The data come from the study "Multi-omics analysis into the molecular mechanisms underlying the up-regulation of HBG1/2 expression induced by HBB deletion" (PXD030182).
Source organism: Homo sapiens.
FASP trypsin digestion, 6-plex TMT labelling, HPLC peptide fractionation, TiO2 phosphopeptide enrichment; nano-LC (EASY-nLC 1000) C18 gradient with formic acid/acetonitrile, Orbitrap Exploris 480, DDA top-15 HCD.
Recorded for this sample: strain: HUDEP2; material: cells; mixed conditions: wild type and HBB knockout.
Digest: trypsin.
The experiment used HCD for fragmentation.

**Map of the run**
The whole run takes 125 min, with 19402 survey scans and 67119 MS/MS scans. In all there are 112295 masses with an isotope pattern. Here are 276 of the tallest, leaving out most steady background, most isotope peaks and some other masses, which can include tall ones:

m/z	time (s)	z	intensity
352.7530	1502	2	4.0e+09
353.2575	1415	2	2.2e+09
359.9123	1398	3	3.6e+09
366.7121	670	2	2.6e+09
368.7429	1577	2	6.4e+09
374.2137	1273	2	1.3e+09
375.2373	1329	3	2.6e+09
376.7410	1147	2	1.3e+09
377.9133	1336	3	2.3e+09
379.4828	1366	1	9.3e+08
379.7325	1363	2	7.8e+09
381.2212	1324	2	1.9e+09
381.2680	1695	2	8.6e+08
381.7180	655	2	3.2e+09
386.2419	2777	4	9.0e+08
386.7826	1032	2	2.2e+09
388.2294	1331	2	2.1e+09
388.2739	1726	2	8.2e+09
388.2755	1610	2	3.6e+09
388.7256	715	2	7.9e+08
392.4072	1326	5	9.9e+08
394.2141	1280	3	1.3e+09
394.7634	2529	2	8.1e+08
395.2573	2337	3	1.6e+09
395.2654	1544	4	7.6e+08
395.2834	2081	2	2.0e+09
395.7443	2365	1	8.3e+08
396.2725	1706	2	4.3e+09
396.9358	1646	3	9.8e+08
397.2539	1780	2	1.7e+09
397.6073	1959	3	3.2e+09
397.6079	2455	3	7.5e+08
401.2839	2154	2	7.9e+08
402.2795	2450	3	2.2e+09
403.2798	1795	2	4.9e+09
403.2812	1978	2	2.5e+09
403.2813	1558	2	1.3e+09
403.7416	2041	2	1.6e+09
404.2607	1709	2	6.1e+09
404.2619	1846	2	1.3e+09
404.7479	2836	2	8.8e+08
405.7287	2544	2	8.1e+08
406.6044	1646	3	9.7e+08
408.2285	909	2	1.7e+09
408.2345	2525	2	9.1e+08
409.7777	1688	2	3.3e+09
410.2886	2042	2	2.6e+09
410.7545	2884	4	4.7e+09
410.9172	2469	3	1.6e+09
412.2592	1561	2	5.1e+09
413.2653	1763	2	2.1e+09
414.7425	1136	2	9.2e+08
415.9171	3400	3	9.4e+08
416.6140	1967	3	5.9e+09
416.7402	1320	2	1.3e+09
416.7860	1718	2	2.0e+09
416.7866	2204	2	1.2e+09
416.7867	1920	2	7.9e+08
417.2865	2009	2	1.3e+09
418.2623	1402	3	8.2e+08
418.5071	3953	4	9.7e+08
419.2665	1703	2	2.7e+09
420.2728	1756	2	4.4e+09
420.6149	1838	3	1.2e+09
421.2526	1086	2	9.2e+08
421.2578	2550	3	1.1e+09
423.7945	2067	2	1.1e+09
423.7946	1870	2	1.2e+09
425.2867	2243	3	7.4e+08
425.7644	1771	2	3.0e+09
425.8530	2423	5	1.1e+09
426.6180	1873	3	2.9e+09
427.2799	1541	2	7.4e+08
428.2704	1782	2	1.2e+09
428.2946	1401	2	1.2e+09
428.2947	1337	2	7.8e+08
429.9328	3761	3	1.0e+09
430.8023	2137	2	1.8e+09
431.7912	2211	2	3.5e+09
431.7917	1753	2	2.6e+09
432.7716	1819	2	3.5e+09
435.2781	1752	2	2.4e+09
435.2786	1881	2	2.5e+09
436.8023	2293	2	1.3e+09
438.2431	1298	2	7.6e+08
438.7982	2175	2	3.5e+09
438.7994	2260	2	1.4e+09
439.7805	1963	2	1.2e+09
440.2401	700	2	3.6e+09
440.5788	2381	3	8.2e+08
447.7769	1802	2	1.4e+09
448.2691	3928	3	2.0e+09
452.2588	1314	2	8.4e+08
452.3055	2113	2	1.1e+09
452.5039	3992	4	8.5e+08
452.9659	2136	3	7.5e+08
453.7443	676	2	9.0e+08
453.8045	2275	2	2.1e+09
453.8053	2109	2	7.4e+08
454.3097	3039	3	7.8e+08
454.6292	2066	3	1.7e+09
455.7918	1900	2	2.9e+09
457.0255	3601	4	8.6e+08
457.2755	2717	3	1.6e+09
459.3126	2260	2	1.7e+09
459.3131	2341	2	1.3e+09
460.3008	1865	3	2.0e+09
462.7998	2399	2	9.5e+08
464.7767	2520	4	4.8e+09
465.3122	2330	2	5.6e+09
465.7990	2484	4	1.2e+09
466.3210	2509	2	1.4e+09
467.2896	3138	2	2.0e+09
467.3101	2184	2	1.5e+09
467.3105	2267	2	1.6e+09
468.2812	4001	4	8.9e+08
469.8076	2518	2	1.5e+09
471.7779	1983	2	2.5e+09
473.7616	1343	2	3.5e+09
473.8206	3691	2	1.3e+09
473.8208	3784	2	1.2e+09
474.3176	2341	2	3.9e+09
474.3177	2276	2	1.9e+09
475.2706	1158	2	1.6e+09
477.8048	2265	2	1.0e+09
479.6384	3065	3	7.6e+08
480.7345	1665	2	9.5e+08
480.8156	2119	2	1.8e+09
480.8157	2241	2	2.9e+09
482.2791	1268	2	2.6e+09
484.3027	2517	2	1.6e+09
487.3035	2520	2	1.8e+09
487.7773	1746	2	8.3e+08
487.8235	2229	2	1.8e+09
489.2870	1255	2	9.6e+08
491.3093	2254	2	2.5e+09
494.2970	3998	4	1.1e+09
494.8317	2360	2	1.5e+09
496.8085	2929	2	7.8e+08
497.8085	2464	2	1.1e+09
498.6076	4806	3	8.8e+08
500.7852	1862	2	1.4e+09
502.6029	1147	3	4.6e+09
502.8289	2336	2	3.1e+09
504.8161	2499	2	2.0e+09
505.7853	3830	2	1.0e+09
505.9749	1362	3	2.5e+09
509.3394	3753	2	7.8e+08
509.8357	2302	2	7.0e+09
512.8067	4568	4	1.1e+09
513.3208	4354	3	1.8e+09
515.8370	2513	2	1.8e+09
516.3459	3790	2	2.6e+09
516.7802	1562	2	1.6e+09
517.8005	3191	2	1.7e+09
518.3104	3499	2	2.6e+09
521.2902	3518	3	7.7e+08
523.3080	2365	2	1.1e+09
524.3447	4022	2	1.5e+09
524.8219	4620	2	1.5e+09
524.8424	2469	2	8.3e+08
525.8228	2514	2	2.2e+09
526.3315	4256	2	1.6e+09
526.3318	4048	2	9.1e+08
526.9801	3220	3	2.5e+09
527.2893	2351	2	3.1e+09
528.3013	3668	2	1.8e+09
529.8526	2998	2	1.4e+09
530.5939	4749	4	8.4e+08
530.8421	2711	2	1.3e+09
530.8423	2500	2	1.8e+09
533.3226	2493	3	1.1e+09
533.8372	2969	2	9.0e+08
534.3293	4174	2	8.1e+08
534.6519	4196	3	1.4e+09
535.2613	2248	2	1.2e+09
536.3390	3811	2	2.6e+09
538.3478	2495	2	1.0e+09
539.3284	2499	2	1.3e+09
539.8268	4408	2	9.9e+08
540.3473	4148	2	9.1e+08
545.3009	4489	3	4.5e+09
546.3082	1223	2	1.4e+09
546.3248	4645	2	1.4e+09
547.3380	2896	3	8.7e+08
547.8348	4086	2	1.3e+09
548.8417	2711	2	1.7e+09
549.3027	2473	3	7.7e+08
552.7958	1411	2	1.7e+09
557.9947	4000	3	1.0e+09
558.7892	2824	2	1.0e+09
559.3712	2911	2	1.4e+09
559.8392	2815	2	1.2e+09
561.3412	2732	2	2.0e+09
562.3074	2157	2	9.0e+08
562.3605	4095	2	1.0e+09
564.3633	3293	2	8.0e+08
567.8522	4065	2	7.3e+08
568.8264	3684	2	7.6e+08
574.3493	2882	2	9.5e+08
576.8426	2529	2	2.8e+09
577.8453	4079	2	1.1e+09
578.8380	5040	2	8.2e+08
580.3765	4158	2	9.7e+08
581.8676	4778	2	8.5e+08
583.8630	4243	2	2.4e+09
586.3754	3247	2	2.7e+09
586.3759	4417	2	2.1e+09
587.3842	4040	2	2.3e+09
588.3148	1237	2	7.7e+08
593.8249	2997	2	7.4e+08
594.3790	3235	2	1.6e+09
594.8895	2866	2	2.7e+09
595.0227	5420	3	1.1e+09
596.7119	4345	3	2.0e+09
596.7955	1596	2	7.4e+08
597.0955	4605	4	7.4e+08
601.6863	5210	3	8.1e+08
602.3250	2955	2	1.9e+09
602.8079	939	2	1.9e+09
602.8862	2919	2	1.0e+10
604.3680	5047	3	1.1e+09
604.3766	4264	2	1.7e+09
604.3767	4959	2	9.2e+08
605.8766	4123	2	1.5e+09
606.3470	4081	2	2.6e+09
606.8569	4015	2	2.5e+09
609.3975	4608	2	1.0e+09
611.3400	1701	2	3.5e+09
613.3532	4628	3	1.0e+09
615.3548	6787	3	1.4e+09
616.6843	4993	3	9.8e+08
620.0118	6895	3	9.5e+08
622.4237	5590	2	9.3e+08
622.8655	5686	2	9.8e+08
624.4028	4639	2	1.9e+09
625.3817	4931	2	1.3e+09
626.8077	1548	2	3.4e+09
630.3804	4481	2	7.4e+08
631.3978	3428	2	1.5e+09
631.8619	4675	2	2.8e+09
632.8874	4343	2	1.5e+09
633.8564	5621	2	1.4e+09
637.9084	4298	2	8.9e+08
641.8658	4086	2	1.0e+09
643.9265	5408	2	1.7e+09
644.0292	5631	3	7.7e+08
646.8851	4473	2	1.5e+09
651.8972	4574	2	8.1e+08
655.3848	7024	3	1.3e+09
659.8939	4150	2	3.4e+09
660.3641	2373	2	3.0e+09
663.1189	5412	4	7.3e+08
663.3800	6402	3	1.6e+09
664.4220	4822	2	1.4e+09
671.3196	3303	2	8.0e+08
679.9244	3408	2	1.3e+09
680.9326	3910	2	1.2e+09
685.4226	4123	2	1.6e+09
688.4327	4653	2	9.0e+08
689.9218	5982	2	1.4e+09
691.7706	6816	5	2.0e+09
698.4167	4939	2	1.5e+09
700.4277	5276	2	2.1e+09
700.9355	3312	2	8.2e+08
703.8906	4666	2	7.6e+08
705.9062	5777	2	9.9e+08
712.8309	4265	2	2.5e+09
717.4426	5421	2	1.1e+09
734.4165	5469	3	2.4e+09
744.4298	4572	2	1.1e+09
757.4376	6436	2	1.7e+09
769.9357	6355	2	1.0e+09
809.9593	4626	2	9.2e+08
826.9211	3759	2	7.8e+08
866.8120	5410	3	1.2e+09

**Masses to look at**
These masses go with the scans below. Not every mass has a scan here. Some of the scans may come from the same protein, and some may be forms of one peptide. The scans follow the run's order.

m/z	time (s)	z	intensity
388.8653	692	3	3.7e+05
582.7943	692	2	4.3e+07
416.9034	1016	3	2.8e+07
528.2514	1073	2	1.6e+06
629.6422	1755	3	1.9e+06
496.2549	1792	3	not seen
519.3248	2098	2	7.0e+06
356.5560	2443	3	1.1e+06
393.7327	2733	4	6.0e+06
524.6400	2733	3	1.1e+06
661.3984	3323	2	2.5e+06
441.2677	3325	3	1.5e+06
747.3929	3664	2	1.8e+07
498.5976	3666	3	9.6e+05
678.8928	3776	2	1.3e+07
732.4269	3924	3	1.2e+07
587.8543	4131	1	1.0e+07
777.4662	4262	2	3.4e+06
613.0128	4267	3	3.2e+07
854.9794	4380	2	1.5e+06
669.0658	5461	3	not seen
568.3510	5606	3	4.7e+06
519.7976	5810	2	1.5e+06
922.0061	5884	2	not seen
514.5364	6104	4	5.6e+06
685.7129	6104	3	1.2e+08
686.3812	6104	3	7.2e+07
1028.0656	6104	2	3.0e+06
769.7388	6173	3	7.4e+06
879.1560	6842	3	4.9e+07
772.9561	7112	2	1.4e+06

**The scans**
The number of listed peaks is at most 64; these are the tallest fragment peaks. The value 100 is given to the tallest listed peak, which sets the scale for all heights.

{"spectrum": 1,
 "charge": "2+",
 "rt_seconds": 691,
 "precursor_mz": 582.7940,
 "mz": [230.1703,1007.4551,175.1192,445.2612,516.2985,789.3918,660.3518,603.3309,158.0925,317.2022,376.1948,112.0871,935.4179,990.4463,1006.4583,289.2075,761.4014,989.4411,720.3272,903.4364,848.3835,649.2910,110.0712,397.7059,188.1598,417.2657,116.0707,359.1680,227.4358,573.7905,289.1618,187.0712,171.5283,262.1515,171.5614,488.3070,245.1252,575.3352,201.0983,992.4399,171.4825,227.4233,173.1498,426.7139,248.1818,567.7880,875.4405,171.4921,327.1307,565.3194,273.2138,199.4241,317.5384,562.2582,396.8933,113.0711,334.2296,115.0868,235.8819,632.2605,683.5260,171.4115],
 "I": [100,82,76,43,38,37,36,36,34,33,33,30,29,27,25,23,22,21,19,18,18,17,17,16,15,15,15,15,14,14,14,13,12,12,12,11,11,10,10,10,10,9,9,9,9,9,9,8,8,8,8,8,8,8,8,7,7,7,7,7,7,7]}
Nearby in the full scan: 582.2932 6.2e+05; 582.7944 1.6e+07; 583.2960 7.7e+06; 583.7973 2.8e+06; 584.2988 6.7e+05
Likeliest peptide: [TMT6plex]-SQASGENSR
How sure: 99%
Protein: Lysine-specific demethylase 3B (KDM3B, Q7LBC6)
Identified fragments: 175.1192 = y1+, 262.1515 = y2+, 376.1948 = y3+, 562.2582 = y5+, 649.2910 = y6+, 720.3272 = y7+, 848.3835 = y8+, 317.2022 = b1+, 445.2612 = b2+, 516.2985 = b3+, 603.3309 = b4+, 660.3518 = b5+, 789.3918 = b6+, 903.4364 = b7+, 158.0925 = y1-NH3+, 245.1252 = y2-NH3+, 359.1680 = y3-NH3+, 632.2605 = y6-NH3+, 289.2075 = a1+, 417.2657 = a2+, 488.3070 = a3+, 575.3352 = a4+, 761.4014 = a6+, 875.4405 = a7+, 573.7905 = p-H2O++, 187.0712 = int. GE, 112.0871 = imm R-NH3, 230.1703 = tag ion

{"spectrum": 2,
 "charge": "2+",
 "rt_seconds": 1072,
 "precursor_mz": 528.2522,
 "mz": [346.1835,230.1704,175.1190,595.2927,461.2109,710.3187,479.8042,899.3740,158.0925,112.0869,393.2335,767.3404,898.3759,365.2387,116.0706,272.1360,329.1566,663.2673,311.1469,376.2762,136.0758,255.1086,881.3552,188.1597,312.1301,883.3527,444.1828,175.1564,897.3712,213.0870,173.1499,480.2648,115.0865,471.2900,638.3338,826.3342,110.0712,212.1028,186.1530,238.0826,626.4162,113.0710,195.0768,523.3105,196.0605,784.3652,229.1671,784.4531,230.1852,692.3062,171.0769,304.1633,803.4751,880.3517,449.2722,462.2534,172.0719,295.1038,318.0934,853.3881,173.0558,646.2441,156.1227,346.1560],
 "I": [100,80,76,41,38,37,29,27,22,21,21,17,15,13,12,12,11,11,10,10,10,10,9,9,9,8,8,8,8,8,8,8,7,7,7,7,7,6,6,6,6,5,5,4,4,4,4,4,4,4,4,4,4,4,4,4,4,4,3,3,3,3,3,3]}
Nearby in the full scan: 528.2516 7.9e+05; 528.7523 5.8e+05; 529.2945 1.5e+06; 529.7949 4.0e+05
Likeliest peptide: [TMT6plex]-YSDDGNR
How sure: 99%
Protein: RAB11-binding protein RELCH (RELCH, Q9P260)
Identified fragments: 175.1190 = y1+, 346.1835 = y3+, 461.2109 = y4+, 663.2673 = y6+, 393.2335 = b1+, 480.2648 = b2+, 595.2927 = b3+, 710.3187 = b4+, 767.3404 = b5+, 158.0925 = y1-NH3+, 272.1360 = y2-NH3+, 329.1566 = y3-NH3+, 444.1828 = y4-NH3+, 646.2441 = y6-NH3+, 462.2534 = b2-H2O+, 692.3062 = b4-H2O+, 365.2387 = a1+, 172.0719 = int. GN, 173.0558 = int. DG, 318.0934 = int. SDD, 112.0869 = imm R-NH3, 136.0758 = imm Y, 230.1704 = tag ion

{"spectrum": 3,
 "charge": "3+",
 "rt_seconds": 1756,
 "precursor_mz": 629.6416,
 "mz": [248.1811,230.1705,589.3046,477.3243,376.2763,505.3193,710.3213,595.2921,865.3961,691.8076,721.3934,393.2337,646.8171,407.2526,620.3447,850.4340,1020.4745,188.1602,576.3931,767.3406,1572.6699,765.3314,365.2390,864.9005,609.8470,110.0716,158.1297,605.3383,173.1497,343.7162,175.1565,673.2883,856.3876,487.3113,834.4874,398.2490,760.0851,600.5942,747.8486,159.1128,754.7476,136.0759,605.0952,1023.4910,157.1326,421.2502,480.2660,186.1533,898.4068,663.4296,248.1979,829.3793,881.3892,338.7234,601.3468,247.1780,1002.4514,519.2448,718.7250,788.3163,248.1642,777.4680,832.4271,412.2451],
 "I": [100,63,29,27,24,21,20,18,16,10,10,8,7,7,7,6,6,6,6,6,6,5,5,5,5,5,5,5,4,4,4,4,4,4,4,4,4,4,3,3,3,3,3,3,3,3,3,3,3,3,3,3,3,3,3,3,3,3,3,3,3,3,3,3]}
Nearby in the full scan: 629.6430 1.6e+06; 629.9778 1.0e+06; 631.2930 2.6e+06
Against scan 2, this peptide measures about 831.41 Da heavier. Shared peaks include scan 2's b1+, b2+, b3+, b4+ and b5+.
Likeliest peptide: [TMT6plex]-YSDDGNRETDEK[TMT6plex]
How sure: 99%
Protein: RAB11-binding protein RELCH (RELCH, Q9P260)
Identified fragments: 376.2763 = y1+, 505.3193 = y2+, 620.3447 = y3+, 721.3934 = y4+, 850.4340 = y5+, 589.3046 = y8++, 646.8171 = y9++, 747.8486 = y11++, 393.2337 = b1+, 480.2660 = b2+, 595.2921 = b3+, 710.3213 = b4+, 767.3406 = b5+, 881.3892 = b6+, 519.2448 = b7++, 691.8076 = b10++, 487.3113 = y2-H2O+, 832.4271 = y5-H2O+, 365.2390 = a1+, 136.0759 = imm Y, 230.1705 = tag ion

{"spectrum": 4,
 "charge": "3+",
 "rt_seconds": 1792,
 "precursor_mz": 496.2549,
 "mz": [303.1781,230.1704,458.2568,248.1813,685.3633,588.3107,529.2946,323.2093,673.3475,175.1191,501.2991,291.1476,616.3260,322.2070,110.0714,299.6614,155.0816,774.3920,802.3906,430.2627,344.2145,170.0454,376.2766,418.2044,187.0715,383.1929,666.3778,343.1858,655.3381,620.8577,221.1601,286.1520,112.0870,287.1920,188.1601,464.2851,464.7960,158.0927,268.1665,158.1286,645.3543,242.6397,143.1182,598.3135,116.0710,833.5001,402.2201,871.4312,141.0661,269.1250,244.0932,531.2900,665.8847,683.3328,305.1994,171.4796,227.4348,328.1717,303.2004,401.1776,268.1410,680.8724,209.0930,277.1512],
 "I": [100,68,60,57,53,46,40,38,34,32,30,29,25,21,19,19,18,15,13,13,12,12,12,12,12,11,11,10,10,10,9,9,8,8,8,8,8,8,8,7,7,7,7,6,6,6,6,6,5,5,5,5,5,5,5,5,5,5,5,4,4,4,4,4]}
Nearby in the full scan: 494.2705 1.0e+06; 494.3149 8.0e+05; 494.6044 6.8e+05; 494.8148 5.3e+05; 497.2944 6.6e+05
Likeliest peptide: [TMT6plex]-GGNASGEPGLDQR
How sure: 99%
Protein: Lysine-specific demethylase 3B (KDM3B, Q7LBC6)
Identified fragments: 175.1191 = y1+, 303.1781 = y2+, 418.2044 = y3+, 531.2900 = y4+, 588.3107 = y5+, 685.3633 = y6+, 343.1858 = y6++, 871.4312 = y8+, 287.1920 = b1+, 344.2145 = b2+, 458.2568 = b3+, 529.2946 = b4+, 616.3260 = b5+, 673.3475 = b6+, 802.3906 = b7+, 158.0927 = y1-NH3+, 286.1520 = y2-NH3+, 401.1776 = y3-NH3+, 598.3135 = b5-H2O+, 655.3381 = b6-H2O+, 430.2627 = a3+, 501.2991 = a4+, 645.3543 = a6+, 774.3920 = a7+, 155.0816 = int. PG, 187.0715 = int. GE, 244.0932 = int. DQ, 268.1665 = int. PGL, 383.1929 = int. PGLD, 112.0870 = imm R-NH3, 230.1704 = tag ion

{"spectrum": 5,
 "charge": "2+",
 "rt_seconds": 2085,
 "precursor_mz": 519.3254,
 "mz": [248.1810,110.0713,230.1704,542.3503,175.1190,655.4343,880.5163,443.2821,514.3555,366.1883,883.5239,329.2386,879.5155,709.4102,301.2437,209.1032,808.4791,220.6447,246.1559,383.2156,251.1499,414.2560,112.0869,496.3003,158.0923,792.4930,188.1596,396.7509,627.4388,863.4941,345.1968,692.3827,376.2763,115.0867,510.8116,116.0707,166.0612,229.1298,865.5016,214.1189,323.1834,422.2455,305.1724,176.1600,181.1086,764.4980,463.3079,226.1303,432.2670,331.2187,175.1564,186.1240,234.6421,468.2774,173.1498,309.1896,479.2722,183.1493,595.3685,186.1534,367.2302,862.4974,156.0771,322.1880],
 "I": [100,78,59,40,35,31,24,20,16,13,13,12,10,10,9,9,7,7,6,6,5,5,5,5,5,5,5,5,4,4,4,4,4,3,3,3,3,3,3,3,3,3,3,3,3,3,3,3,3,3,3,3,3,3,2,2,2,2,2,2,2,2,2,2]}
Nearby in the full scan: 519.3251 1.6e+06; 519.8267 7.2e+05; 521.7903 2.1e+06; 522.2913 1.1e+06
Likeliest peptide: [TMT6plex]-VNVIHAR
How sure: 99%
Protein: AP-2 complex subunit mu (AP2M1, Q96CW1)
Identified fragments: 175.1190 = y1+, 246.1559 = y2+, 383.2156 = y3+, 496.3003 = y4+, 595.3685 = y5+, 709.4102 = y6+, 329.2386 = b1+, 443.2821 = b2+, 542.3503 = b3+, 655.4343 = b4+, 792.4930 = b5+, 396.7509 = b5++, 432.2670 = b6++, 158.0923 = y1-NH3+, 229.1298 = y2-NH3+, 366.1883 = y3-NH3+, 479.2722 = y4-NH3+, 692.3827 = y6-NH3+, 301.2437 = a1+, 514.3555 = a3+, 627.4388 = a4+, 764.4980 = a5+, 510.8116 = p-NH3++, 181.1086 = int. HA-CO, 186.1240 = int. NV-CO, 209.1032 = int. HA, 214.1189 = int. NV, 251.1499 = int. IH, 322.1880 = int. IHA, 110.0713 = imm H, 112.0869 = imm R-NH3, 230.1704 = tag ion

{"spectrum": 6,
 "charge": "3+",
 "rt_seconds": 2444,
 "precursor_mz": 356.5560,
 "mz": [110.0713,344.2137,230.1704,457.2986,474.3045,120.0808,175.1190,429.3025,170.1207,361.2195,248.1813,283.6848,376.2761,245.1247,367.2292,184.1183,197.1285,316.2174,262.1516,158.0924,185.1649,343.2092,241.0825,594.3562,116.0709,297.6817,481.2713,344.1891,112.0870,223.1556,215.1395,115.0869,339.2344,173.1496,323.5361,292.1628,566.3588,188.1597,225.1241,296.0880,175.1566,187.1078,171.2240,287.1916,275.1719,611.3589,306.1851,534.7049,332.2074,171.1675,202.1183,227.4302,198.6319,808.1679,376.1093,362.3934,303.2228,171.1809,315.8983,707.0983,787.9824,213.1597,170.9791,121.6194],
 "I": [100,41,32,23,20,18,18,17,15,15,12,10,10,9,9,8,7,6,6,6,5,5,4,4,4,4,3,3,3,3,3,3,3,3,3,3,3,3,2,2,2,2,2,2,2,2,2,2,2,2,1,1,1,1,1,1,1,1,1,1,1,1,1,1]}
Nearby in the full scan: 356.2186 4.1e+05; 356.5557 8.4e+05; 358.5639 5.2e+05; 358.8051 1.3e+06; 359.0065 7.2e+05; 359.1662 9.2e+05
Likeliest peptide: [TMT6plex]-NLHLVSR
How sure: 99%
Protein: Tyrosine-protein kinase receptor UFO (AXL, P30530)
Identified fragments: 175.1190 = y1+, 262.1516 = y2+, 361.2195 = y3+, 474.3045 = y4+, 611.3589 = y5+, 306.1851 = y5++, 344.2137 = b1+, 457.2986 = b2+, 594.3562 = b3+, 297.6817 = b3++, 158.0924 = y1-NH3+, 245.1247 = y2-NH3+, 343.2092 = y3-H2O+, 344.1891 = y3-NH3+, 316.2174 = a1+, 429.3025 = a2+, 566.3588 = a3+, 185.1649 = int. LV-CO, 187.1078 = int. VS, 213.1597 = int. LV, 110.0713 = imm H, 112.0870 = imm R-NH3, 230.1704 = tag ion

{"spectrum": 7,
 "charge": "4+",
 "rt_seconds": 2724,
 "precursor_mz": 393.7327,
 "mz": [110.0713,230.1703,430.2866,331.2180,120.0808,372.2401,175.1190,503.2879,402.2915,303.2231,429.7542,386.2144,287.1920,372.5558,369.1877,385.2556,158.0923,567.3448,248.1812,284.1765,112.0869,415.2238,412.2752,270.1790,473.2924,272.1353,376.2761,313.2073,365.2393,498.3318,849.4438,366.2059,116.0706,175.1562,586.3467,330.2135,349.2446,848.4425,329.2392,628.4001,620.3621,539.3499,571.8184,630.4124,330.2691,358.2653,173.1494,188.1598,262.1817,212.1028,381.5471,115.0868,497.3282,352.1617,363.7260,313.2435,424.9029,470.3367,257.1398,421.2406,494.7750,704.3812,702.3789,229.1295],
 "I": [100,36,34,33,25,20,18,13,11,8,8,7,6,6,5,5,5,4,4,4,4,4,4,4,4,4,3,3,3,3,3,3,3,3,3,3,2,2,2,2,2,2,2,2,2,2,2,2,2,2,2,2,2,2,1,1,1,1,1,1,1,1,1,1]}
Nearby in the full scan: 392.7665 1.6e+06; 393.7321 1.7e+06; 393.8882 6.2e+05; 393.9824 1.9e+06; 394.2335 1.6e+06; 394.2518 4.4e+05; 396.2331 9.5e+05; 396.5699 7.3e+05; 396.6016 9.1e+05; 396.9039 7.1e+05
Likeliest peptide: [TMT6plex]-TVHFDK[TMT6plex]PNR
How sure: 99%
Protein: RAB11-binding protein RELCH (RELCH, Q9P260)
Identified fragments: 175.1190 = y1+, 386.2144 = y3+, 372.2401 = y4++, 429.7542 = y5++, 503.2879 = y6++, 571.8184 = y7++, 381.5471 = y7+++, 331.2180 = b1+, 430.2866 = b2+, 567.3448 = b3+, 284.1765 = b3++, 415.2238 = b5++, 158.0923 = y1-NH3+, 272.1353 = y2-NH3+, 369.1877 = y3-NH3+, 363.7260 = y4-NH3++, 421.2406 = y5-NH3++, 494.7750 = y6-NH3++, 412.2752 = b2-H2O+, 303.2231 = a1+, 402.2915 = a2+, 539.3499 = a3+, 212.1028 = int. PN, 473.2924 = int. DK[TMT6plex], 620.3621 = int. FDK[TMT6plex], 110.0713 = imm H, 112.0869 = imm R-NH3, 120.0808 = imm F, 230.1703 = tag ion

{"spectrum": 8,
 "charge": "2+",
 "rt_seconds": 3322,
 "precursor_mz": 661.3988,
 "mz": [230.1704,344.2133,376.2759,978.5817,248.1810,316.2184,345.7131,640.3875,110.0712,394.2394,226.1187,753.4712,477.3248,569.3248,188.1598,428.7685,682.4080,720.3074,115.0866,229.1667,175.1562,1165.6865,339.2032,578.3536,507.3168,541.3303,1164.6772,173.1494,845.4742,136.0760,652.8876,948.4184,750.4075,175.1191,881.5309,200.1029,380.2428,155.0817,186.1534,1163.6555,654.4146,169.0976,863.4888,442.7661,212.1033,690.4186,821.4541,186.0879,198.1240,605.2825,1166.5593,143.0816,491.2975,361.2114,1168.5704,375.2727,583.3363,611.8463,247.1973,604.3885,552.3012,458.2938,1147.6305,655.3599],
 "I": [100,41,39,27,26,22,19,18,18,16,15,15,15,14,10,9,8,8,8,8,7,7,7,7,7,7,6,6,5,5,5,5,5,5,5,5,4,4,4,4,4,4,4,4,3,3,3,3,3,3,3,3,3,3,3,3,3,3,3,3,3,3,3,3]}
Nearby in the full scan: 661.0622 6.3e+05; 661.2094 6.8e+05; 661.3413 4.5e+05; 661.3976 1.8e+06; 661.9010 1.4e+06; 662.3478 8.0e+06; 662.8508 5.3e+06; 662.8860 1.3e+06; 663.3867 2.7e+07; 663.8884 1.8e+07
Likeliest peptide: [TMT6plex]-NPQLYTK[TMT6plex]
How sure: 99%
Protein: Mediator of RNA polymerase II transcription subunit 10 (MED10, Q9BTT4)
Identified fragments: 376.2759 = y1+, 477.3248 = y2+, 640.3875 = y3+, 753.4712 = y4+, 881.5309 = y5+, 978.5817 = y6+, 344.2133 = b1+, 569.3248 = b3+, 682.4080 = b4+, 845.4742 = b5+, 552.3012 = b3-NH3+, 316.2184 = a1+, 541.3303 = a3+, 654.4146 = a4+, 652.8876 = p-NH3++, 339.2032 = int. PQL, 136.0760 = imm Y, 230.1704 = tag ion
Probable co-eluting peptide: [TMT6plex]-MEDDIDK[TMT6plex] (2+), giving 604.3885 = y3+, 605.2825 = b3+, 720.3074 = b4+, 948.4184 = b6+

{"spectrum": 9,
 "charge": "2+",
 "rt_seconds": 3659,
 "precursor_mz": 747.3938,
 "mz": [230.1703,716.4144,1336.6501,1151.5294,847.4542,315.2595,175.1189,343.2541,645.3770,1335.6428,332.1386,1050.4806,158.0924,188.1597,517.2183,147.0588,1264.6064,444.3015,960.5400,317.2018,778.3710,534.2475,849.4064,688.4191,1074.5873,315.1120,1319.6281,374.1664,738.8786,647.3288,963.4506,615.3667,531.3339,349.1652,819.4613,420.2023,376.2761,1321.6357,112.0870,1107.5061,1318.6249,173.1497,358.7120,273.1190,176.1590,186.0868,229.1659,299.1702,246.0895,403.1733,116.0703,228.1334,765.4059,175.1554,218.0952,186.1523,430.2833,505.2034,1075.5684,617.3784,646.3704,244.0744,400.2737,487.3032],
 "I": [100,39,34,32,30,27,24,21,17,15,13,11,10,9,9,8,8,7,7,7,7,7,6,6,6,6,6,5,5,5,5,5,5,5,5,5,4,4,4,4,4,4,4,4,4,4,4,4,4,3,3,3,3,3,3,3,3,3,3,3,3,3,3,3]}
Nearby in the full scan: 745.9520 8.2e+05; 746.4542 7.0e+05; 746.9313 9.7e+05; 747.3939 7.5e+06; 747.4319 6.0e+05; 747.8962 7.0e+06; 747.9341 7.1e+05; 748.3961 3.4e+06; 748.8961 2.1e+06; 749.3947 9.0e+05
Likeliest peptide: [+229.1629]-ITSNAMINAC[+71.0371]R
How sure: 90%
Protein: Oxysterol-binding protein 1 (OSBP, P22059) (or a close relative)
Identified fragments: 175.1189 = y1+, 349.1652 = y2+, 420.2023 = y3+, 534.2475 = y4+, 647.3288 = y5+, 778.3710 = y6+, 849.4064 = y7+, 963.4506 = y8+, 1050.4806 = y9+, 1151.5294 = y10+, 343.2541 = b1+, 444.3015 = b2+, 531.3339 = b3+, 645.3770 = b4+, 716.4144 = b5+, 847.4542 = b6+, 960.5400 = b7+, 1074.5873 = b8+, 158.0924 = y1-NH3+, 332.1386 = y2-NH3+, 403.1733 = y3-NH3+, 517.2183 = y4-NH3+, 315.2595 = a1+, 617.3784 = a4+, 688.4191 = a5+, 819.4613 = a6+, 738.8786 = p-NH3++, 186.0868 = int. NA, 218.0952 = int. AC[+71.0371]-CO, 228.1334 = int. IN, 246.0895 = int. AC[+71.0371], 273.1190 = int. SNA, 299.1702 = int. INA, 374.1664 = int. TSNA, 112.0870 = imm R-NH3, 230.1703 = tag ion

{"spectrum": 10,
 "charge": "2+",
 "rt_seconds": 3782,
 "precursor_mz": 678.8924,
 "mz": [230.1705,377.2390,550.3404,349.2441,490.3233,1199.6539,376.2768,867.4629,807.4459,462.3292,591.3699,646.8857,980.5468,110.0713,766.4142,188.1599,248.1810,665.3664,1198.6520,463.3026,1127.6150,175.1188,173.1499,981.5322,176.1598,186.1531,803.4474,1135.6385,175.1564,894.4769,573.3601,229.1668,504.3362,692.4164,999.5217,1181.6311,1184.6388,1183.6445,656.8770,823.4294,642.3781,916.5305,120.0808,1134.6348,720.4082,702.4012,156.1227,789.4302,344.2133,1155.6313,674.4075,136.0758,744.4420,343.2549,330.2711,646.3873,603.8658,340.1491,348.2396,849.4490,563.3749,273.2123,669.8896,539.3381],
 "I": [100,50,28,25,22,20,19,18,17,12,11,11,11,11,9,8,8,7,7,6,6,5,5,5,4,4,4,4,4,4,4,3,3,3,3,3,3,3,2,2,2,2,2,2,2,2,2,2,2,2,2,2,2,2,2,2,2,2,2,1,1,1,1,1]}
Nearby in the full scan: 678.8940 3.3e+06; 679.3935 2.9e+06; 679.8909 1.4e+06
Likeliest peptide: [TMT6plex]-FITTDSSK[TMT6plex]
How sure: 99%
Protein: Lysine-specific demethylase 3B (KDM3B, Q7LBC6)
Identified fragments: 376.2768 = y1+, 550.3404 = y3+, 665.3664 = y4+, 766.4142 = y5+, 867.4629 = y6+, 980.5468 = y7+, 377.2390 = b1+, 490.3233 = b2+, 591.3699 = b3+, 692.4164 = b4+, 807.4459 = b5+, 894.4769 = b6+, 849.4490 = y6-H2O+, 573.3601 = b3-H2O+, 674.4075 = b4-H2O+, 789.4302 = b5-H2O+, 349.2441 = a1+, 462.3292 = a2+, 563.3749 = a3+, 669.8896 = p-H2O++, 120.0808 = imm F, 230.1705 = tag ion

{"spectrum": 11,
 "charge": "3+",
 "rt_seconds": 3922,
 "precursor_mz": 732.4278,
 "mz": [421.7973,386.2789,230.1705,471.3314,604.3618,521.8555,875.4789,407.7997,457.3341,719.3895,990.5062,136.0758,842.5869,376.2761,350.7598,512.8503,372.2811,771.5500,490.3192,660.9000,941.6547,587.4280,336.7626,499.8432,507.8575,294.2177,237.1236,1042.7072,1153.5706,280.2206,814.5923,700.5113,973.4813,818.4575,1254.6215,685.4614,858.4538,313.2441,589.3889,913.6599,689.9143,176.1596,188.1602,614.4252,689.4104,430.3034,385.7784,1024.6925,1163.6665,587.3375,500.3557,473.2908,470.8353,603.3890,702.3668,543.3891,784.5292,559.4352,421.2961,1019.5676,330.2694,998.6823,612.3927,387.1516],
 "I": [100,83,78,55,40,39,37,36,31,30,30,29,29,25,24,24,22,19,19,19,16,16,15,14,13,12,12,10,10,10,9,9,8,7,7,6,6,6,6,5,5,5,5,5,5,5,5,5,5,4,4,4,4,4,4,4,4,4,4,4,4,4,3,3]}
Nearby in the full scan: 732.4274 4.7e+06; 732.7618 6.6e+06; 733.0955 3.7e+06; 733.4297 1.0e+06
Likeliest peptide: [TMT6plex]-K[TMT6plex]LAAVTYN[Deamidated]GVDNNK[TMT6plex]
How sure: 99%
Protein: Septin-7 (SEPTIN7, Q16181)
Identified fragments: 376.2761 = y1+, 490.3192 = y2+, 604.3618 = y3+, 719.3895 = y4+, 818.4575 = y5+, 875.4789 = y6+, 990.5062 = y7+, 1153.5706 = y8+, 1254.6215 = y9+, 587.4280 = b1+, 294.2177 = b1++, 700.5113 = b2+, 350.7598 = b2++, 771.5500 = b3+, 386.2789 = b3++, 842.5869 = b4+, 421.7973 = b4++, 941.6547 = b5+, 471.3314 = b5++, 1042.7072 = b6+, 521.8555 = b6++, 603.3890 = b7++, 660.9000 = b8++, 689.4104 = b9++, 473.2908 = y2-NH3+, 587.3375 = y3-NH3+, 702.3668 = y4-NH3+, 858.4538 = y6-NH3+, 973.4813 = y7-NH3+, 1024.6925 = b6-H2O+, 512.8503 = b6-H2O++, 559.4352 = a1+, 814.5923 = a4+, 913.6599 = a5+, 387.1516 = int. N[Deamidated]GVD, 136.0758 = imm Y, 230.1705 = tag ion, 689.9143 = b9++ isotope

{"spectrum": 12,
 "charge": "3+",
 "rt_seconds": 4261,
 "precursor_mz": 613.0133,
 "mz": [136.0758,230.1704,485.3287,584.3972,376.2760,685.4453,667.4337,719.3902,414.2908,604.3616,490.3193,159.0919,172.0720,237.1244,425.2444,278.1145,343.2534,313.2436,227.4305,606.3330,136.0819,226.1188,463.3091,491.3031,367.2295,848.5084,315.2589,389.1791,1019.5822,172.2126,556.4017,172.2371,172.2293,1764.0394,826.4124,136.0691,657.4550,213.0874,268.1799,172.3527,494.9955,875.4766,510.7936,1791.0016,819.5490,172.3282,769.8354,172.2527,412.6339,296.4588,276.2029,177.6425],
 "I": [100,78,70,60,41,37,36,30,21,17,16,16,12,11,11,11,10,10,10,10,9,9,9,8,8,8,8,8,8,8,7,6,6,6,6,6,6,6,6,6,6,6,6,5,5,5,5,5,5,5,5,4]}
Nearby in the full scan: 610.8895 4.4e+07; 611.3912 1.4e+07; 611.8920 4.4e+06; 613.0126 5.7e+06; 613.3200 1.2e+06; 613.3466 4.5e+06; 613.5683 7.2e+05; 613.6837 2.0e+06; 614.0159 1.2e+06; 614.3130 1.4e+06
Compared with scan 11, this peptide measures about 358.24 Da lighter. Shared peaks include that scan's y1+, y2+, y3+, y4+ and y6+.
Likeliest peptide: [TMT6plex]-LAAVTYNGVDNNK[TMT6plex]
How sure: 99%
Protein: Septin-7 (SEPTIN7, Q16181)
Identified fragments: 376.2760 = y1+, 490.3193 = y2+, 604.3616 = y3+, 719.3902 = y4+, 875.4766 = y6+, 343.2534 = b1+, 414.2908 = b2+, 485.3287 = b3+, 584.3972 = b4+, 685.4453 = b5+, 848.5084 = b6+, 1019.5822 = b8+, 667.4337 = b5-H2O+, 315.2589 = a1+, 556.4017 = a4+, 172.0720 = int. NG, 278.1145 = int. YN, 136.0758 = imm Y, 230.1704 = tag ion

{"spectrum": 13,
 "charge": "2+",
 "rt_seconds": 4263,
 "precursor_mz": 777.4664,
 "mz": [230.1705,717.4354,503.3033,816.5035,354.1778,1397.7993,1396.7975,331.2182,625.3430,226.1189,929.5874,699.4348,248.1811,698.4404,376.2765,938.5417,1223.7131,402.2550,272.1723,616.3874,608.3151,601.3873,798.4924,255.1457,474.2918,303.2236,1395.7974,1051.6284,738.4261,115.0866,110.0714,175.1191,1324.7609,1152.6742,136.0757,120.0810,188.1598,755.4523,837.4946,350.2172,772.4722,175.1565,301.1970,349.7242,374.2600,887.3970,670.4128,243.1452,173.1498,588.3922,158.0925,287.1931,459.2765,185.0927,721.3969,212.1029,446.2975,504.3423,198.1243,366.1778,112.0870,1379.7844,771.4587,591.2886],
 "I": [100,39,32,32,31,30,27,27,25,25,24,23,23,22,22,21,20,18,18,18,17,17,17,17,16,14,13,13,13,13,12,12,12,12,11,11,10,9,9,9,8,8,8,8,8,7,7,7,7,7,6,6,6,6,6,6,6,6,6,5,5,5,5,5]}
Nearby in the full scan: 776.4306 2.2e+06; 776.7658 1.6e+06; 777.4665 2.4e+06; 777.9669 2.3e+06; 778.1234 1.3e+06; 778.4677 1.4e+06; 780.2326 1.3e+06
Likeliest peptide: [TMT6plex]-TATITVLPQQPR
How sure: 99%
Protein: Tyrosine-protein kinase receptor UFO (AXL, P30530)
Identified fragments: 175.1191 = y1+, 272.1723 = y2+, 625.3430 = y5+, 738.4261 = y6+, 837.4946 = y7+, 938.5417 = y8+, 1051.6284 = y9+, 1152.6742 = y10+, 1223.7131 = y11+, 331.2182 = b1+, 402.2550 = b2+, 503.3033 = b3+, 616.3874 = b4+, 717.4354 = b5+, 816.5035 = b6+, 929.5874 = b7+, 158.0925 = y1-NH3+, 255.1457 = y2-NH3+, 608.3151 = y5-NH3+, 721.3969 = y6-NH3+, 798.4924 = b6-H2O+, 303.2236 = a1+, 374.2600 = a2+, 588.3922 = a4+, 198.1243 = int. PQ-CO, 226.1189 = int. PQ, 354.1778 = int. PQQ, 112.0870 = imm R-NH3, 230.1705 = tag ion
Probable co-eluting peptide: [TMT6plex]-PFPVTTQGSQQTQPPQK[TMT6plex] (3+), giving 376.2765 = y1+, 474.2918 = b2+, 601.3873 = y3+, 670.4128 = b4+, 698.4404 = y4+, 771.4587 = b5+

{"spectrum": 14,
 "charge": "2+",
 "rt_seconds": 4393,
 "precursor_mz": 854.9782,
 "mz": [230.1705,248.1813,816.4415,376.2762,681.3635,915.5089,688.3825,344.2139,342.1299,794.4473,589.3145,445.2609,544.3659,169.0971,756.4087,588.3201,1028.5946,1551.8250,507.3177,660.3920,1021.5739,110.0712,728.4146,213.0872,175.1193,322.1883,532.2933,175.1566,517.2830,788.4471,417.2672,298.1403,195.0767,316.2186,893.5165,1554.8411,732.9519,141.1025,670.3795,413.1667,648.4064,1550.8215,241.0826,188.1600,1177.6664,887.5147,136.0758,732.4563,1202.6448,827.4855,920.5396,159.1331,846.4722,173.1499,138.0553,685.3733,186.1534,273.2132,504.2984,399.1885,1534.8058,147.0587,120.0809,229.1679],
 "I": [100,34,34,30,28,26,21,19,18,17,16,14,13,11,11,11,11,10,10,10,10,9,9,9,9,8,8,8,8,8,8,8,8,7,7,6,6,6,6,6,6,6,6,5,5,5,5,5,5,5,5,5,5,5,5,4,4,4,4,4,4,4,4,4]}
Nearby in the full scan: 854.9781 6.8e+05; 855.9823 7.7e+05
Likeliest peptide: [+229.1629]-NTSGVQVIC[+71.0371]MK[+229.1629]
How sure: 90%
Protein: AP-2 complex subunit mu (AP2M1, Q96CW1)
Identified fragments: 376.2762 = y1+, 507.3177 = y2+, 681.3635 = y3+, 794.4473 = y4+, 893.5165 = y5+, 1021.5739 = y6+, 1177.6664 = y8+, 344.2139 = b1+, 445.2609 = b2+, 532.2933 = b3+, 589.3145 = b4+, 688.3825 = b5+, 816.4415 = b6+, 915.5089 = b7+, 1028.5946 = b8+, 1202.6448 = b9+, 670.3795 = b5-H2O+, 316.2186 = a1+, 417.2672 = a2+, 504.2984 = a3+, 660.3920 = a5+, 788.4471 = a6+, 887.5147 = a7+, 846.4722 = p-NH3++, 230.1705 = tag ion

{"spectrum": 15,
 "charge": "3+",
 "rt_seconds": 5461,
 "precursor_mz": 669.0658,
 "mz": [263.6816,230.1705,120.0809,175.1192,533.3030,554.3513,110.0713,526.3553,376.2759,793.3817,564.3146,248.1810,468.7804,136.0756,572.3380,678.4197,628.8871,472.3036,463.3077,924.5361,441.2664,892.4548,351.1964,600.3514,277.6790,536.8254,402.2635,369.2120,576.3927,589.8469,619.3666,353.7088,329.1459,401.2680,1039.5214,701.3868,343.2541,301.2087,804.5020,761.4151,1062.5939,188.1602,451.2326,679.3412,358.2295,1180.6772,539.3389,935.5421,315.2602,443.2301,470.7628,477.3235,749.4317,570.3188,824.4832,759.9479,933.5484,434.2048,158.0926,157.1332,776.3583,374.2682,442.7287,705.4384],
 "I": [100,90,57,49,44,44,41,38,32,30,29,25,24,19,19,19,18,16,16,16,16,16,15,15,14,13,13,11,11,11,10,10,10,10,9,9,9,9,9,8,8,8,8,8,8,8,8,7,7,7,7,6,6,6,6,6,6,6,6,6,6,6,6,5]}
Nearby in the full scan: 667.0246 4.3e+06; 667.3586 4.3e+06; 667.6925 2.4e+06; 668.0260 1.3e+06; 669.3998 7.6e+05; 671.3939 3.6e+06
Likeliest peptide: [TMT6plex]-QLK[TMT6plex]DEAIVYLAQR
How sure: 99%
Protein: F-box/LRR-repeat protein 15 (FBXL15, Q9H469)
Identified fragments: 175.1192 = y1+, 749.4317 = y6+, 933.5484 = y8+, 1062.5939 = y9+, 824.4832 = y12++, 358.2295 = b1+, 472.3036 = b4++, 536.8254 = b5++, 572.3380 = b6++, 628.8871 = b7++, 678.4197 = b8++, 759.9479 = b9++, 158.0926 = y1-NH3+, 136.0756 = imm Y, 230.1705 = tag ion

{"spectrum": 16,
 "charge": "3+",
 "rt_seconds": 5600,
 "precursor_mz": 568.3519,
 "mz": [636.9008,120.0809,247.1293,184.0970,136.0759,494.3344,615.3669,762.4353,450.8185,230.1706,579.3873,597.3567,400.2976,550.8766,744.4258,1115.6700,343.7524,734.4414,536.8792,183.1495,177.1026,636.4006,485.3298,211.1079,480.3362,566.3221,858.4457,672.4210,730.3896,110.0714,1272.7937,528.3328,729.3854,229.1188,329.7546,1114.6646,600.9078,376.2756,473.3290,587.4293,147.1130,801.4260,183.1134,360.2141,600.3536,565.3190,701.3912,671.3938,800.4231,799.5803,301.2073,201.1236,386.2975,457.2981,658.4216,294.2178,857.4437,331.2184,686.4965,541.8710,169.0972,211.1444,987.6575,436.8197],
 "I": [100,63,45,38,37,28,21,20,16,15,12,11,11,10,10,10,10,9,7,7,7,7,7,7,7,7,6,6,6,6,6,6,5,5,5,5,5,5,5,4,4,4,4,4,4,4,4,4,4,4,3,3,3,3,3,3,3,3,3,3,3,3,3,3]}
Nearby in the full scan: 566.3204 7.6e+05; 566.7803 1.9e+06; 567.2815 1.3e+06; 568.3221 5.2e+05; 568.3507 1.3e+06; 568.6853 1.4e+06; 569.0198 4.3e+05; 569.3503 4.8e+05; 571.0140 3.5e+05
Likeliest peptide: no confident match

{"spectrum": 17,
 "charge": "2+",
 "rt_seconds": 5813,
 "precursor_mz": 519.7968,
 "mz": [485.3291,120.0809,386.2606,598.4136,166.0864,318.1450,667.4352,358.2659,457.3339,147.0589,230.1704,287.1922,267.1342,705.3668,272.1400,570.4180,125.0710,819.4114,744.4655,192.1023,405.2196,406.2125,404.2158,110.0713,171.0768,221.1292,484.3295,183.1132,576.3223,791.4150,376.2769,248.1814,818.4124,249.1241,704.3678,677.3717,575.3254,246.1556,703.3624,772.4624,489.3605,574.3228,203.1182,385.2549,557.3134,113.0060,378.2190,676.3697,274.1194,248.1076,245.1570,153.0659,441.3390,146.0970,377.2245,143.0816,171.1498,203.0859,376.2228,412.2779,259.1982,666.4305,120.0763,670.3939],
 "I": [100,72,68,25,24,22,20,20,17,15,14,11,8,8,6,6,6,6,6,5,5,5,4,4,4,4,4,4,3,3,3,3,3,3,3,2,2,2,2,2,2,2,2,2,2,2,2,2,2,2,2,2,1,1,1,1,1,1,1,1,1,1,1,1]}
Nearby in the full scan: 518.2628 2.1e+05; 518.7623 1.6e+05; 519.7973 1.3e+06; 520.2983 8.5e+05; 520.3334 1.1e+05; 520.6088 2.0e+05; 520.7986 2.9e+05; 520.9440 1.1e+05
Likeliest peptide: [+229.1629]-GVVLC[+71.0371]TF
How sure: 70%
Also possible: another sequence or form - 30%
Protein: Small ribosomal subunit protein uS12m (MRPS12, O15235), if the peptide is right
Identified fragments: 166.0864 = y1+, 267.1342 = y2+, 287.1922 = b1+, 386.2606 = b2+, 485.3291 = b3+, 598.4136 = b4+, 772.4624 = b5+, 249.1241 = y2-H2O+, 259.1982 = a1+, 358.2659 = a2+, 457.3339 = a3+, 570.4180 = a4+, 744.4655 = a5+, 120.0809 = imm F, 230.1704 = tag ion

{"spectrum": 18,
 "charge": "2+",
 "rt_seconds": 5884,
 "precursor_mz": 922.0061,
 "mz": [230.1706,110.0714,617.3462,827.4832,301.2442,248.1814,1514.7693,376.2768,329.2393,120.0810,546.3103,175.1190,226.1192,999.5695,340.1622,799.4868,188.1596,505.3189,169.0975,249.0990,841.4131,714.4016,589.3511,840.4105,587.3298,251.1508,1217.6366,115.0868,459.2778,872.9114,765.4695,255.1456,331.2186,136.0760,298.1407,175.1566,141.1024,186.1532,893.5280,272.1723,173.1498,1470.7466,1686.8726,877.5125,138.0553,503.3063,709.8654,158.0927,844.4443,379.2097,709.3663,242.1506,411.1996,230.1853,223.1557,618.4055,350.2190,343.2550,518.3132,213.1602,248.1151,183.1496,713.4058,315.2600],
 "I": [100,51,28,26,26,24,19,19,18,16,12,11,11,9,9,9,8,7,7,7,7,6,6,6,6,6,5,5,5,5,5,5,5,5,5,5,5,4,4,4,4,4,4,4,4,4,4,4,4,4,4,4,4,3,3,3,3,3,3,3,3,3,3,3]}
Likeliest peptide: [TMT6plex]-VPAESMPTLTPAFPR
How sure: 90%
Protein: Lysine-specific demethylase 3B (KDM3B, Q7LBC6)
Identified fragments: 175.1190 = y1+, 272.1723 = y2+, 587.3298 = y5+, 999.5695 = y9+, 1217.6366 = y11+, 709.3663 = y13++, 1514.7693 = y14+, 329.2393 = b1+, 713.4058 = b5+, 844.4443 = b6+, 158.0927 = y1-NH3+, 255.1456 = y2-NH3+, 301.2442 = a1+, 298.1407 = int. PAE, 120.0810 = imm F, 230.1706 = tag ion, 709.8654 = y13++ isotope

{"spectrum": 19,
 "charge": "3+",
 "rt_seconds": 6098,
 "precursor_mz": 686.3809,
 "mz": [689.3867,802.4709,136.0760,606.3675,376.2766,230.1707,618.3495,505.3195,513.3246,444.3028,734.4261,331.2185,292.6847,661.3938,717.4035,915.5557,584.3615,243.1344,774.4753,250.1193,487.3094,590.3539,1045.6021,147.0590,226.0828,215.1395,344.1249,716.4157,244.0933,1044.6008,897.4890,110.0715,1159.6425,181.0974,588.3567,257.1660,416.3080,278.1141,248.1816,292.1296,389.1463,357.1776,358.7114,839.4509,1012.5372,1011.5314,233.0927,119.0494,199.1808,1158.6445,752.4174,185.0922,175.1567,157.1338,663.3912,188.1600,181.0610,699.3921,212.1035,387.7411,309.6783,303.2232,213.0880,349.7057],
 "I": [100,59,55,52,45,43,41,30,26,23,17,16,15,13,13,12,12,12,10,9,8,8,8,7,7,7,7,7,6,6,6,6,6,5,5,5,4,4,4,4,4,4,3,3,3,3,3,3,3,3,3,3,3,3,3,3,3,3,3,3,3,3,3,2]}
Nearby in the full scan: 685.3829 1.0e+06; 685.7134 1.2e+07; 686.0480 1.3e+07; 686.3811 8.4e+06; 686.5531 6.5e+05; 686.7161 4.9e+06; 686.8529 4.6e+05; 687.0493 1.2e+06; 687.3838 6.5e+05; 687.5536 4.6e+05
Likeliest peptide: [+229.1629]-TIC[+71.0371]AILENYQTEK[+229.1629] isolated at M+2
How sure: 90%
Protein: Serine--tRNA ligase, cytoplasmic (SARS1, P49591)
Identified fragments: 376.2766 = y1+, 505.3195 = y2+, 606.3675 = y3+, 734.4261 = y4+, 897.4890 = y5+, 1011.5314 = y6+, 331.2185 = b1+, 444.3028 = b2+, 618.3495 = b3+, 689.3867 = b4+, 802.4709 = b5+, 915.5557 = b6+, 1044.6008 = b7+, 1158.6445 = b8+, 487.3094 = y2-H2O+, 588.3567 = y3-H2O+, 716.4157 = y4-H2O+, 717.4035 = y4-NH3+, 358.7114 = y4-H2O++, 303.2232 = a1+, 416.3080 = a2+, 590.3539 = a3+, 661.3938 = a4+, 774.4753 = a5+, 215.1395 = int. LE-CO, 226.0828 = int. EN-H2O, 243.1344 = int. LE, 244.0933 = int. EN, 250.1193 = int. NY-CO, 278.1141 = int. NY, 292.1296 = int. YQ, 357.1776 = int. LEN, 136.0760 = imm Y, 230.1707 = tag ion, 1012.5372 = y6+ isotope, 1045.6021 = b7+ isotope, 1159.6425 = b8+ isotope

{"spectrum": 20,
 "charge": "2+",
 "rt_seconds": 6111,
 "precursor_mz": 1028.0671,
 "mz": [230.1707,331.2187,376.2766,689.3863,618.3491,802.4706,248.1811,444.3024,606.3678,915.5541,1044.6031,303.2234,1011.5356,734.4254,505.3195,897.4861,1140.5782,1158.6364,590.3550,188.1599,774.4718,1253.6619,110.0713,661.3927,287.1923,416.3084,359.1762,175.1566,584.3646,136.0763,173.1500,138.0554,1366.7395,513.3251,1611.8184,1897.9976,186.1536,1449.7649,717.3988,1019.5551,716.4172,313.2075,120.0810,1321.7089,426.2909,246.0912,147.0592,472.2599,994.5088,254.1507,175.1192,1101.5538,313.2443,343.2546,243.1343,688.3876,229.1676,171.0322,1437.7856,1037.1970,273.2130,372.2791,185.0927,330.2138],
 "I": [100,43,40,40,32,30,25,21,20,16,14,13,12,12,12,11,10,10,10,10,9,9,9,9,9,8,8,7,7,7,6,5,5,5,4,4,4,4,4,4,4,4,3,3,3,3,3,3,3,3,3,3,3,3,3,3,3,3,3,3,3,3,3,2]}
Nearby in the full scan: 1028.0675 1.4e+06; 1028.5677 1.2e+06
Likeliest peptide: [+229.1629]-TIC[+71.0371]AILENYQTEK[+229.1629]
How sure: 90%
Protein: Serine--tRNA ligase, cytoplasmic (SARS1, P49591)
Identified fragments: 376.2766 = y1+, 505.3195 = y2+, 606.3678 = y3+, 734.4254 = y4+, 897.4861 = y5+, 1011.5356 = y6+, 1140.5782 = y7+, 1253.6619 = y8+, 1366.7395 = y9+, 1437.7856 = y10+, 1611.8184 = y11+, 331.2187 = b1+, 444.3024 = b2+, 618.3491 = b3+, 689.3863 = b4+, 802.4706 = b5+, 915.5541 = b6+, 1044.6031 = b7+, 1158.6364 = b8+, 1321.7089 = b9+, 1449.7649 = b10+, 716.4172 = y4-H2O+, 717.3988 = y4-NH3+, 994.5088 = y6-NH3+, 426.2909 = b2-H2O+, 303.2234 = a1+, 416.3084 = a2+, 590.3550 = a3+, 661.3927 = a4+, 774.4718 = a5+, 1019.5551 = p-NH3++, 243.1343 = int. LE, 246.0912 = int. C[+71.0371]A, 359.1762 = int. IC[+71.0371]A, 472.2599 = int. IC[+71.0371]AI, 136.0763 = imm Y, 230.1707 = tag ion

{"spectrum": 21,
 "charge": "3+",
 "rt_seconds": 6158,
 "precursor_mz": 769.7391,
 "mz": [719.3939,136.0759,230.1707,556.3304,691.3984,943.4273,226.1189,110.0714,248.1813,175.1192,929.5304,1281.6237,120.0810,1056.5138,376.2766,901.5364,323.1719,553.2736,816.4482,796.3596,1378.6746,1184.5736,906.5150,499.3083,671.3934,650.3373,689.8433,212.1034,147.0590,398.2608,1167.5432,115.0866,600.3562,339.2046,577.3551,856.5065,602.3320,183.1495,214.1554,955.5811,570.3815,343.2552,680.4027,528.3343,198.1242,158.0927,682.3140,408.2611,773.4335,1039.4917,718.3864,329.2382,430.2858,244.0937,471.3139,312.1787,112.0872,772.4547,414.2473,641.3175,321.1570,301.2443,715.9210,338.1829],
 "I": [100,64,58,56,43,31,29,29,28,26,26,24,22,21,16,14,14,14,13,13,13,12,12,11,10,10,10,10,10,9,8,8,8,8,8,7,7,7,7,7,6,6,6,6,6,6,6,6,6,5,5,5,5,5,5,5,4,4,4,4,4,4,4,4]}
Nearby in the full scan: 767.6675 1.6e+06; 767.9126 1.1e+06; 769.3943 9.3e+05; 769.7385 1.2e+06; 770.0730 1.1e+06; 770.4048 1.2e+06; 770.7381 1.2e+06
Likeliest peptide: unknown

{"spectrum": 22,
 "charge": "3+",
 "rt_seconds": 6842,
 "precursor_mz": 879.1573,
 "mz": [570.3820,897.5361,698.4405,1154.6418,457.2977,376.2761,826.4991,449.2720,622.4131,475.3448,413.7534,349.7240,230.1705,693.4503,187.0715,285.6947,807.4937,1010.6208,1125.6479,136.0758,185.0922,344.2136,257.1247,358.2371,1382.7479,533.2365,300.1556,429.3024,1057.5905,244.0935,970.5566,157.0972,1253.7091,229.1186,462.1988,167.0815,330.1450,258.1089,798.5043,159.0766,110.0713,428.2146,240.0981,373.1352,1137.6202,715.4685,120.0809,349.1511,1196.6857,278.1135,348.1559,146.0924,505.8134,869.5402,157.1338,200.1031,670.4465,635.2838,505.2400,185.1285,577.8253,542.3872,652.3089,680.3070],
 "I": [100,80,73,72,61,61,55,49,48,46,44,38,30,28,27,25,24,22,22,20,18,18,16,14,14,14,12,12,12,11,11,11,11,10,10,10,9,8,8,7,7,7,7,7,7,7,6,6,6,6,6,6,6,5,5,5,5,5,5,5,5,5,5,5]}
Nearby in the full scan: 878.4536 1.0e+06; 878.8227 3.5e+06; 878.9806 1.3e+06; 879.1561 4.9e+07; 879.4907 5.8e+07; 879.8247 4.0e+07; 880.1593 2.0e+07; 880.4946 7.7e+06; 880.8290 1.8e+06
Likeliest peptide: [TMT6plex]-NIIQQAIDAGEVPSYNAFVK[TMT6plex]
How sure: 99%
Protein: DnaJ homolog subfamily C member 9 (DNAJC9, Q8WXX5)
Identified fragments: 376.2761 = y1+, 475.3448 = y2+, 622.4131 = y3+, 693.4503 = y4+, 807.4937 = y5+, 970.5566 = y6+, 1057.5905 = y7+, 1154.6418 = y8+, 577.8253 = y8++, 344.2136 = b1+, 457.2977 = b2+, 570.3820 = b3+, 698.4405 = b4+, 826.4991 = b5+, 897.5361 = b6+, 1010.6208 = b7+, 1125.6479 = b8+, 1196.6857 = b9+, 1253.7091 = b10+, 1382.7479 = b11+, 1137.6202 = y8-NH3+, 429.3024 = a2+, 542.3872 = a3+, 670.4465 = a4+, 798.5043 = a5+, 869.5402 = a6+, 157.0972 = int. PS-CO, 157.1338 = int. AI-CO, 159.0766 = int. DA-CO, 167.0815 = int. PS-H2O, 185.0922 = int. PS, 185.1285 = int. AI, 187.0715 = int. DA, 200.1031 = int. QA, 229.1186 = int. ID, 240.0981 = int. AGE-H2O, 244.0935 = int. DAG, 257.1247 = int. QQ, 258.1089 = int. AGE, 278.1135 = int. YN, 300.1556 = int. AID, 330.1450 = int. PSY-H2O, 348.1559 = int. PSY, 349.1511 = int. YNA, 373.1352 = int. DAGE, 428.2146 = int. QAID, 462.1988 = int. PSYN, 533.2365 = int. PSYNA, 680.3070 = int. PSYNAF, 120.0809 = imm F, 136.0758 = imm Y, 230.1705 = tag ion

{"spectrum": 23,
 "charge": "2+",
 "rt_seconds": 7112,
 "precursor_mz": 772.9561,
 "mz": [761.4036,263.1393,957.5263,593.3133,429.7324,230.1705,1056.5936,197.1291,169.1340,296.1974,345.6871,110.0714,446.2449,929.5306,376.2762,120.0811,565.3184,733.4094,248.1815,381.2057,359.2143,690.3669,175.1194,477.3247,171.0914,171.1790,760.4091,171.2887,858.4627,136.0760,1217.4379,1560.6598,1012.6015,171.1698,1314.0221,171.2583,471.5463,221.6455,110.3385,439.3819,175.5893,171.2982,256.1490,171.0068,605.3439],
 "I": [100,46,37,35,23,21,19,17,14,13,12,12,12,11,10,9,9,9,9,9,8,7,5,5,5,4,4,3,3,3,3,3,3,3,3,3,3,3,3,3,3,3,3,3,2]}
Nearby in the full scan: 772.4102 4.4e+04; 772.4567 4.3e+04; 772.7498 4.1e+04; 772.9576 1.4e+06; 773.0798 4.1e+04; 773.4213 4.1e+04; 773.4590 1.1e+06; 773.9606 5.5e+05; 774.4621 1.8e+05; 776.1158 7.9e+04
Likeliest peptide: [TMT6plex]-ESFPAPVVILPF
How sure: 90%
Protein: Tyrosine-protein kinase receptor UFO (AXL, P30530)
Identified fragments: 263.1393 = y2+, 359.2143 = b1+, 446.2449 = b2+, 593.3133 = b3+, 690.3669 = b4+, 761.4036 = b5+, 858.4627 = b6+, 957.5263 = b7+, 1056.5936 = b8+, 565.3184 = a3+, 733.4094 = a5+, 929.5306 = a7+, 169.1340 = int. PV-CO, 197.1291 = int. PV, 296.1974 = int. PVV, 120.0811 = imm F, 230.1705 = tag ion

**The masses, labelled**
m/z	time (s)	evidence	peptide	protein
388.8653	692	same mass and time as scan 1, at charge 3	[TMT6plex]-SQASGENSR	KDM3B
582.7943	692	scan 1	[TMT6plex]-SQASGENSR	KDM3B
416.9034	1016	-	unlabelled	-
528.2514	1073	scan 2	[TMT6plex]-YSDDGNR	RELCH
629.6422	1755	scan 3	[TMT6plex]-YSDDGNRETDEK[TMT6plex]	RELCH
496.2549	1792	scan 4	[TMT6plex]-GGNASGEPGLDQR	KDM3B
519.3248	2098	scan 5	[TMT6plex]-VNVIHAR	AP2M1
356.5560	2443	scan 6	[TMT6plex]-NLHLVSR	AXL
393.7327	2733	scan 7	[TMT6plex]-TVHFDK[TMT6plex]PNR	RELCH
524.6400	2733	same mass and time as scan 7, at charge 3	[TMT6plex]-TVHFDK[TMT6plex]PNR	RELCH
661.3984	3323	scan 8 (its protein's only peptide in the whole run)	[TMT6plex]-NPQLYTK[TMT6plex]	MED10 (rests on one peptide)
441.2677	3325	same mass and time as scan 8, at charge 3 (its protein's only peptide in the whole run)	[TMT6plex]-NPQLYTK[TMT6plex]	MED10 (rests on one peptide)
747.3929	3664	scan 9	[+229.1629]-ITSNAMINAC[+71.0371]R	OSBP (or a close relative)
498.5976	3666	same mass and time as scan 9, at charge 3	[+229.1629]-ITSNAMINAC[+71.0371]R	OSBP (or a close relative)
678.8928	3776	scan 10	[TMT6plex]-FITTDSSK[TMT6plex]	KDM3B
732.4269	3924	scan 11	[TMT6plex]-K[TMT6plex]LAAVTYN[Deamidated]GVDNNK[TMT6plex]	SEPTIN7
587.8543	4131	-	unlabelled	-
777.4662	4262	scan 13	[TMT6plex]-TATITVLPQQPR	AXL
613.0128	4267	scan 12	[TMT6plex]-LAAVTYNGVDNNK[TMT6plex]	SEPTIN7
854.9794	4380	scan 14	[+229.1629]-NTSGVQVIC[+71.0371]MK[+229.1629]	AP2M1
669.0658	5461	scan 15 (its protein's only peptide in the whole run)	[TMT6plex]-QLK[TMT6plex]DEAIVYLAQR	FBXL15 (rests on one peptide)
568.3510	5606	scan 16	unlabelled	-
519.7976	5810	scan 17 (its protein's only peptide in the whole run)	[+229.1629]-GVVLC[+71.0371]TF (uncertain)	MRPS12, if the peptide is right (rests on one peptide)
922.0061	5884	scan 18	[TMT6plex]-VPAESMPTLTPAFPR	KDM3B
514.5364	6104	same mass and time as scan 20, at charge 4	[+229.1629]-TIC[+71.0371]AILENYQTEK[+229.1629]	SARS1
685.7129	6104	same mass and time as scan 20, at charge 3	[+229.1629]-TIC[+71.0371]AILENYQTEK[+229.1629]	SARS1
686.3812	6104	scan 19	[+229.1629]-TIC[+71.0371]AILENYQTEK[+229.1629] isolated at M+2	SARS1
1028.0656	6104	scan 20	[+229.1629]-TIC[+71.0371]AILENYQTEK[+229.1629]	SARS1
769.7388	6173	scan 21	unlabelled	-
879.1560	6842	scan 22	[TMT6plex]-NIIQQAIDAGEVPSYNAFVK[TMT6plex]	DNAJC9
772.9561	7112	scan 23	[TMT6plex]-ESFPAPVVILPF	AXL

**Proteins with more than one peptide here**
- Scans 1, 4, 10 and 18: 4 peptides of Lysine-specific demethylase 3B (KDM3B, Q7LBC6). These scans cover residues 326-338, 455-463, 593-607 and 693-700 of its 1761 residues.
- Scans 2, 3 and 7: 3 peptides of RAB11-binding protein RELCH (RELCH, Q9P260). These scans cover residues 192-203 and 475-483 of its 1216 residues.
- Scans 5 and 14: 2 peptides of AP-2 complex subunit mu (AP2M1, Q96CW1). These scans cover residues 34-40 and 329-339 of its 435 residues.
- Scans 6, 13 and 23: 3 peptides of Tyrosine-protein kinase receptor UFO (AXL, P30530). These scans cover residues 218-236 and 611-622 of its 894 residues.
- Scans 11 and 12: 2 peptides of Septin-7 (SEPTIN7, Q16181). These scans cover residues 313-326 of its 437 residues.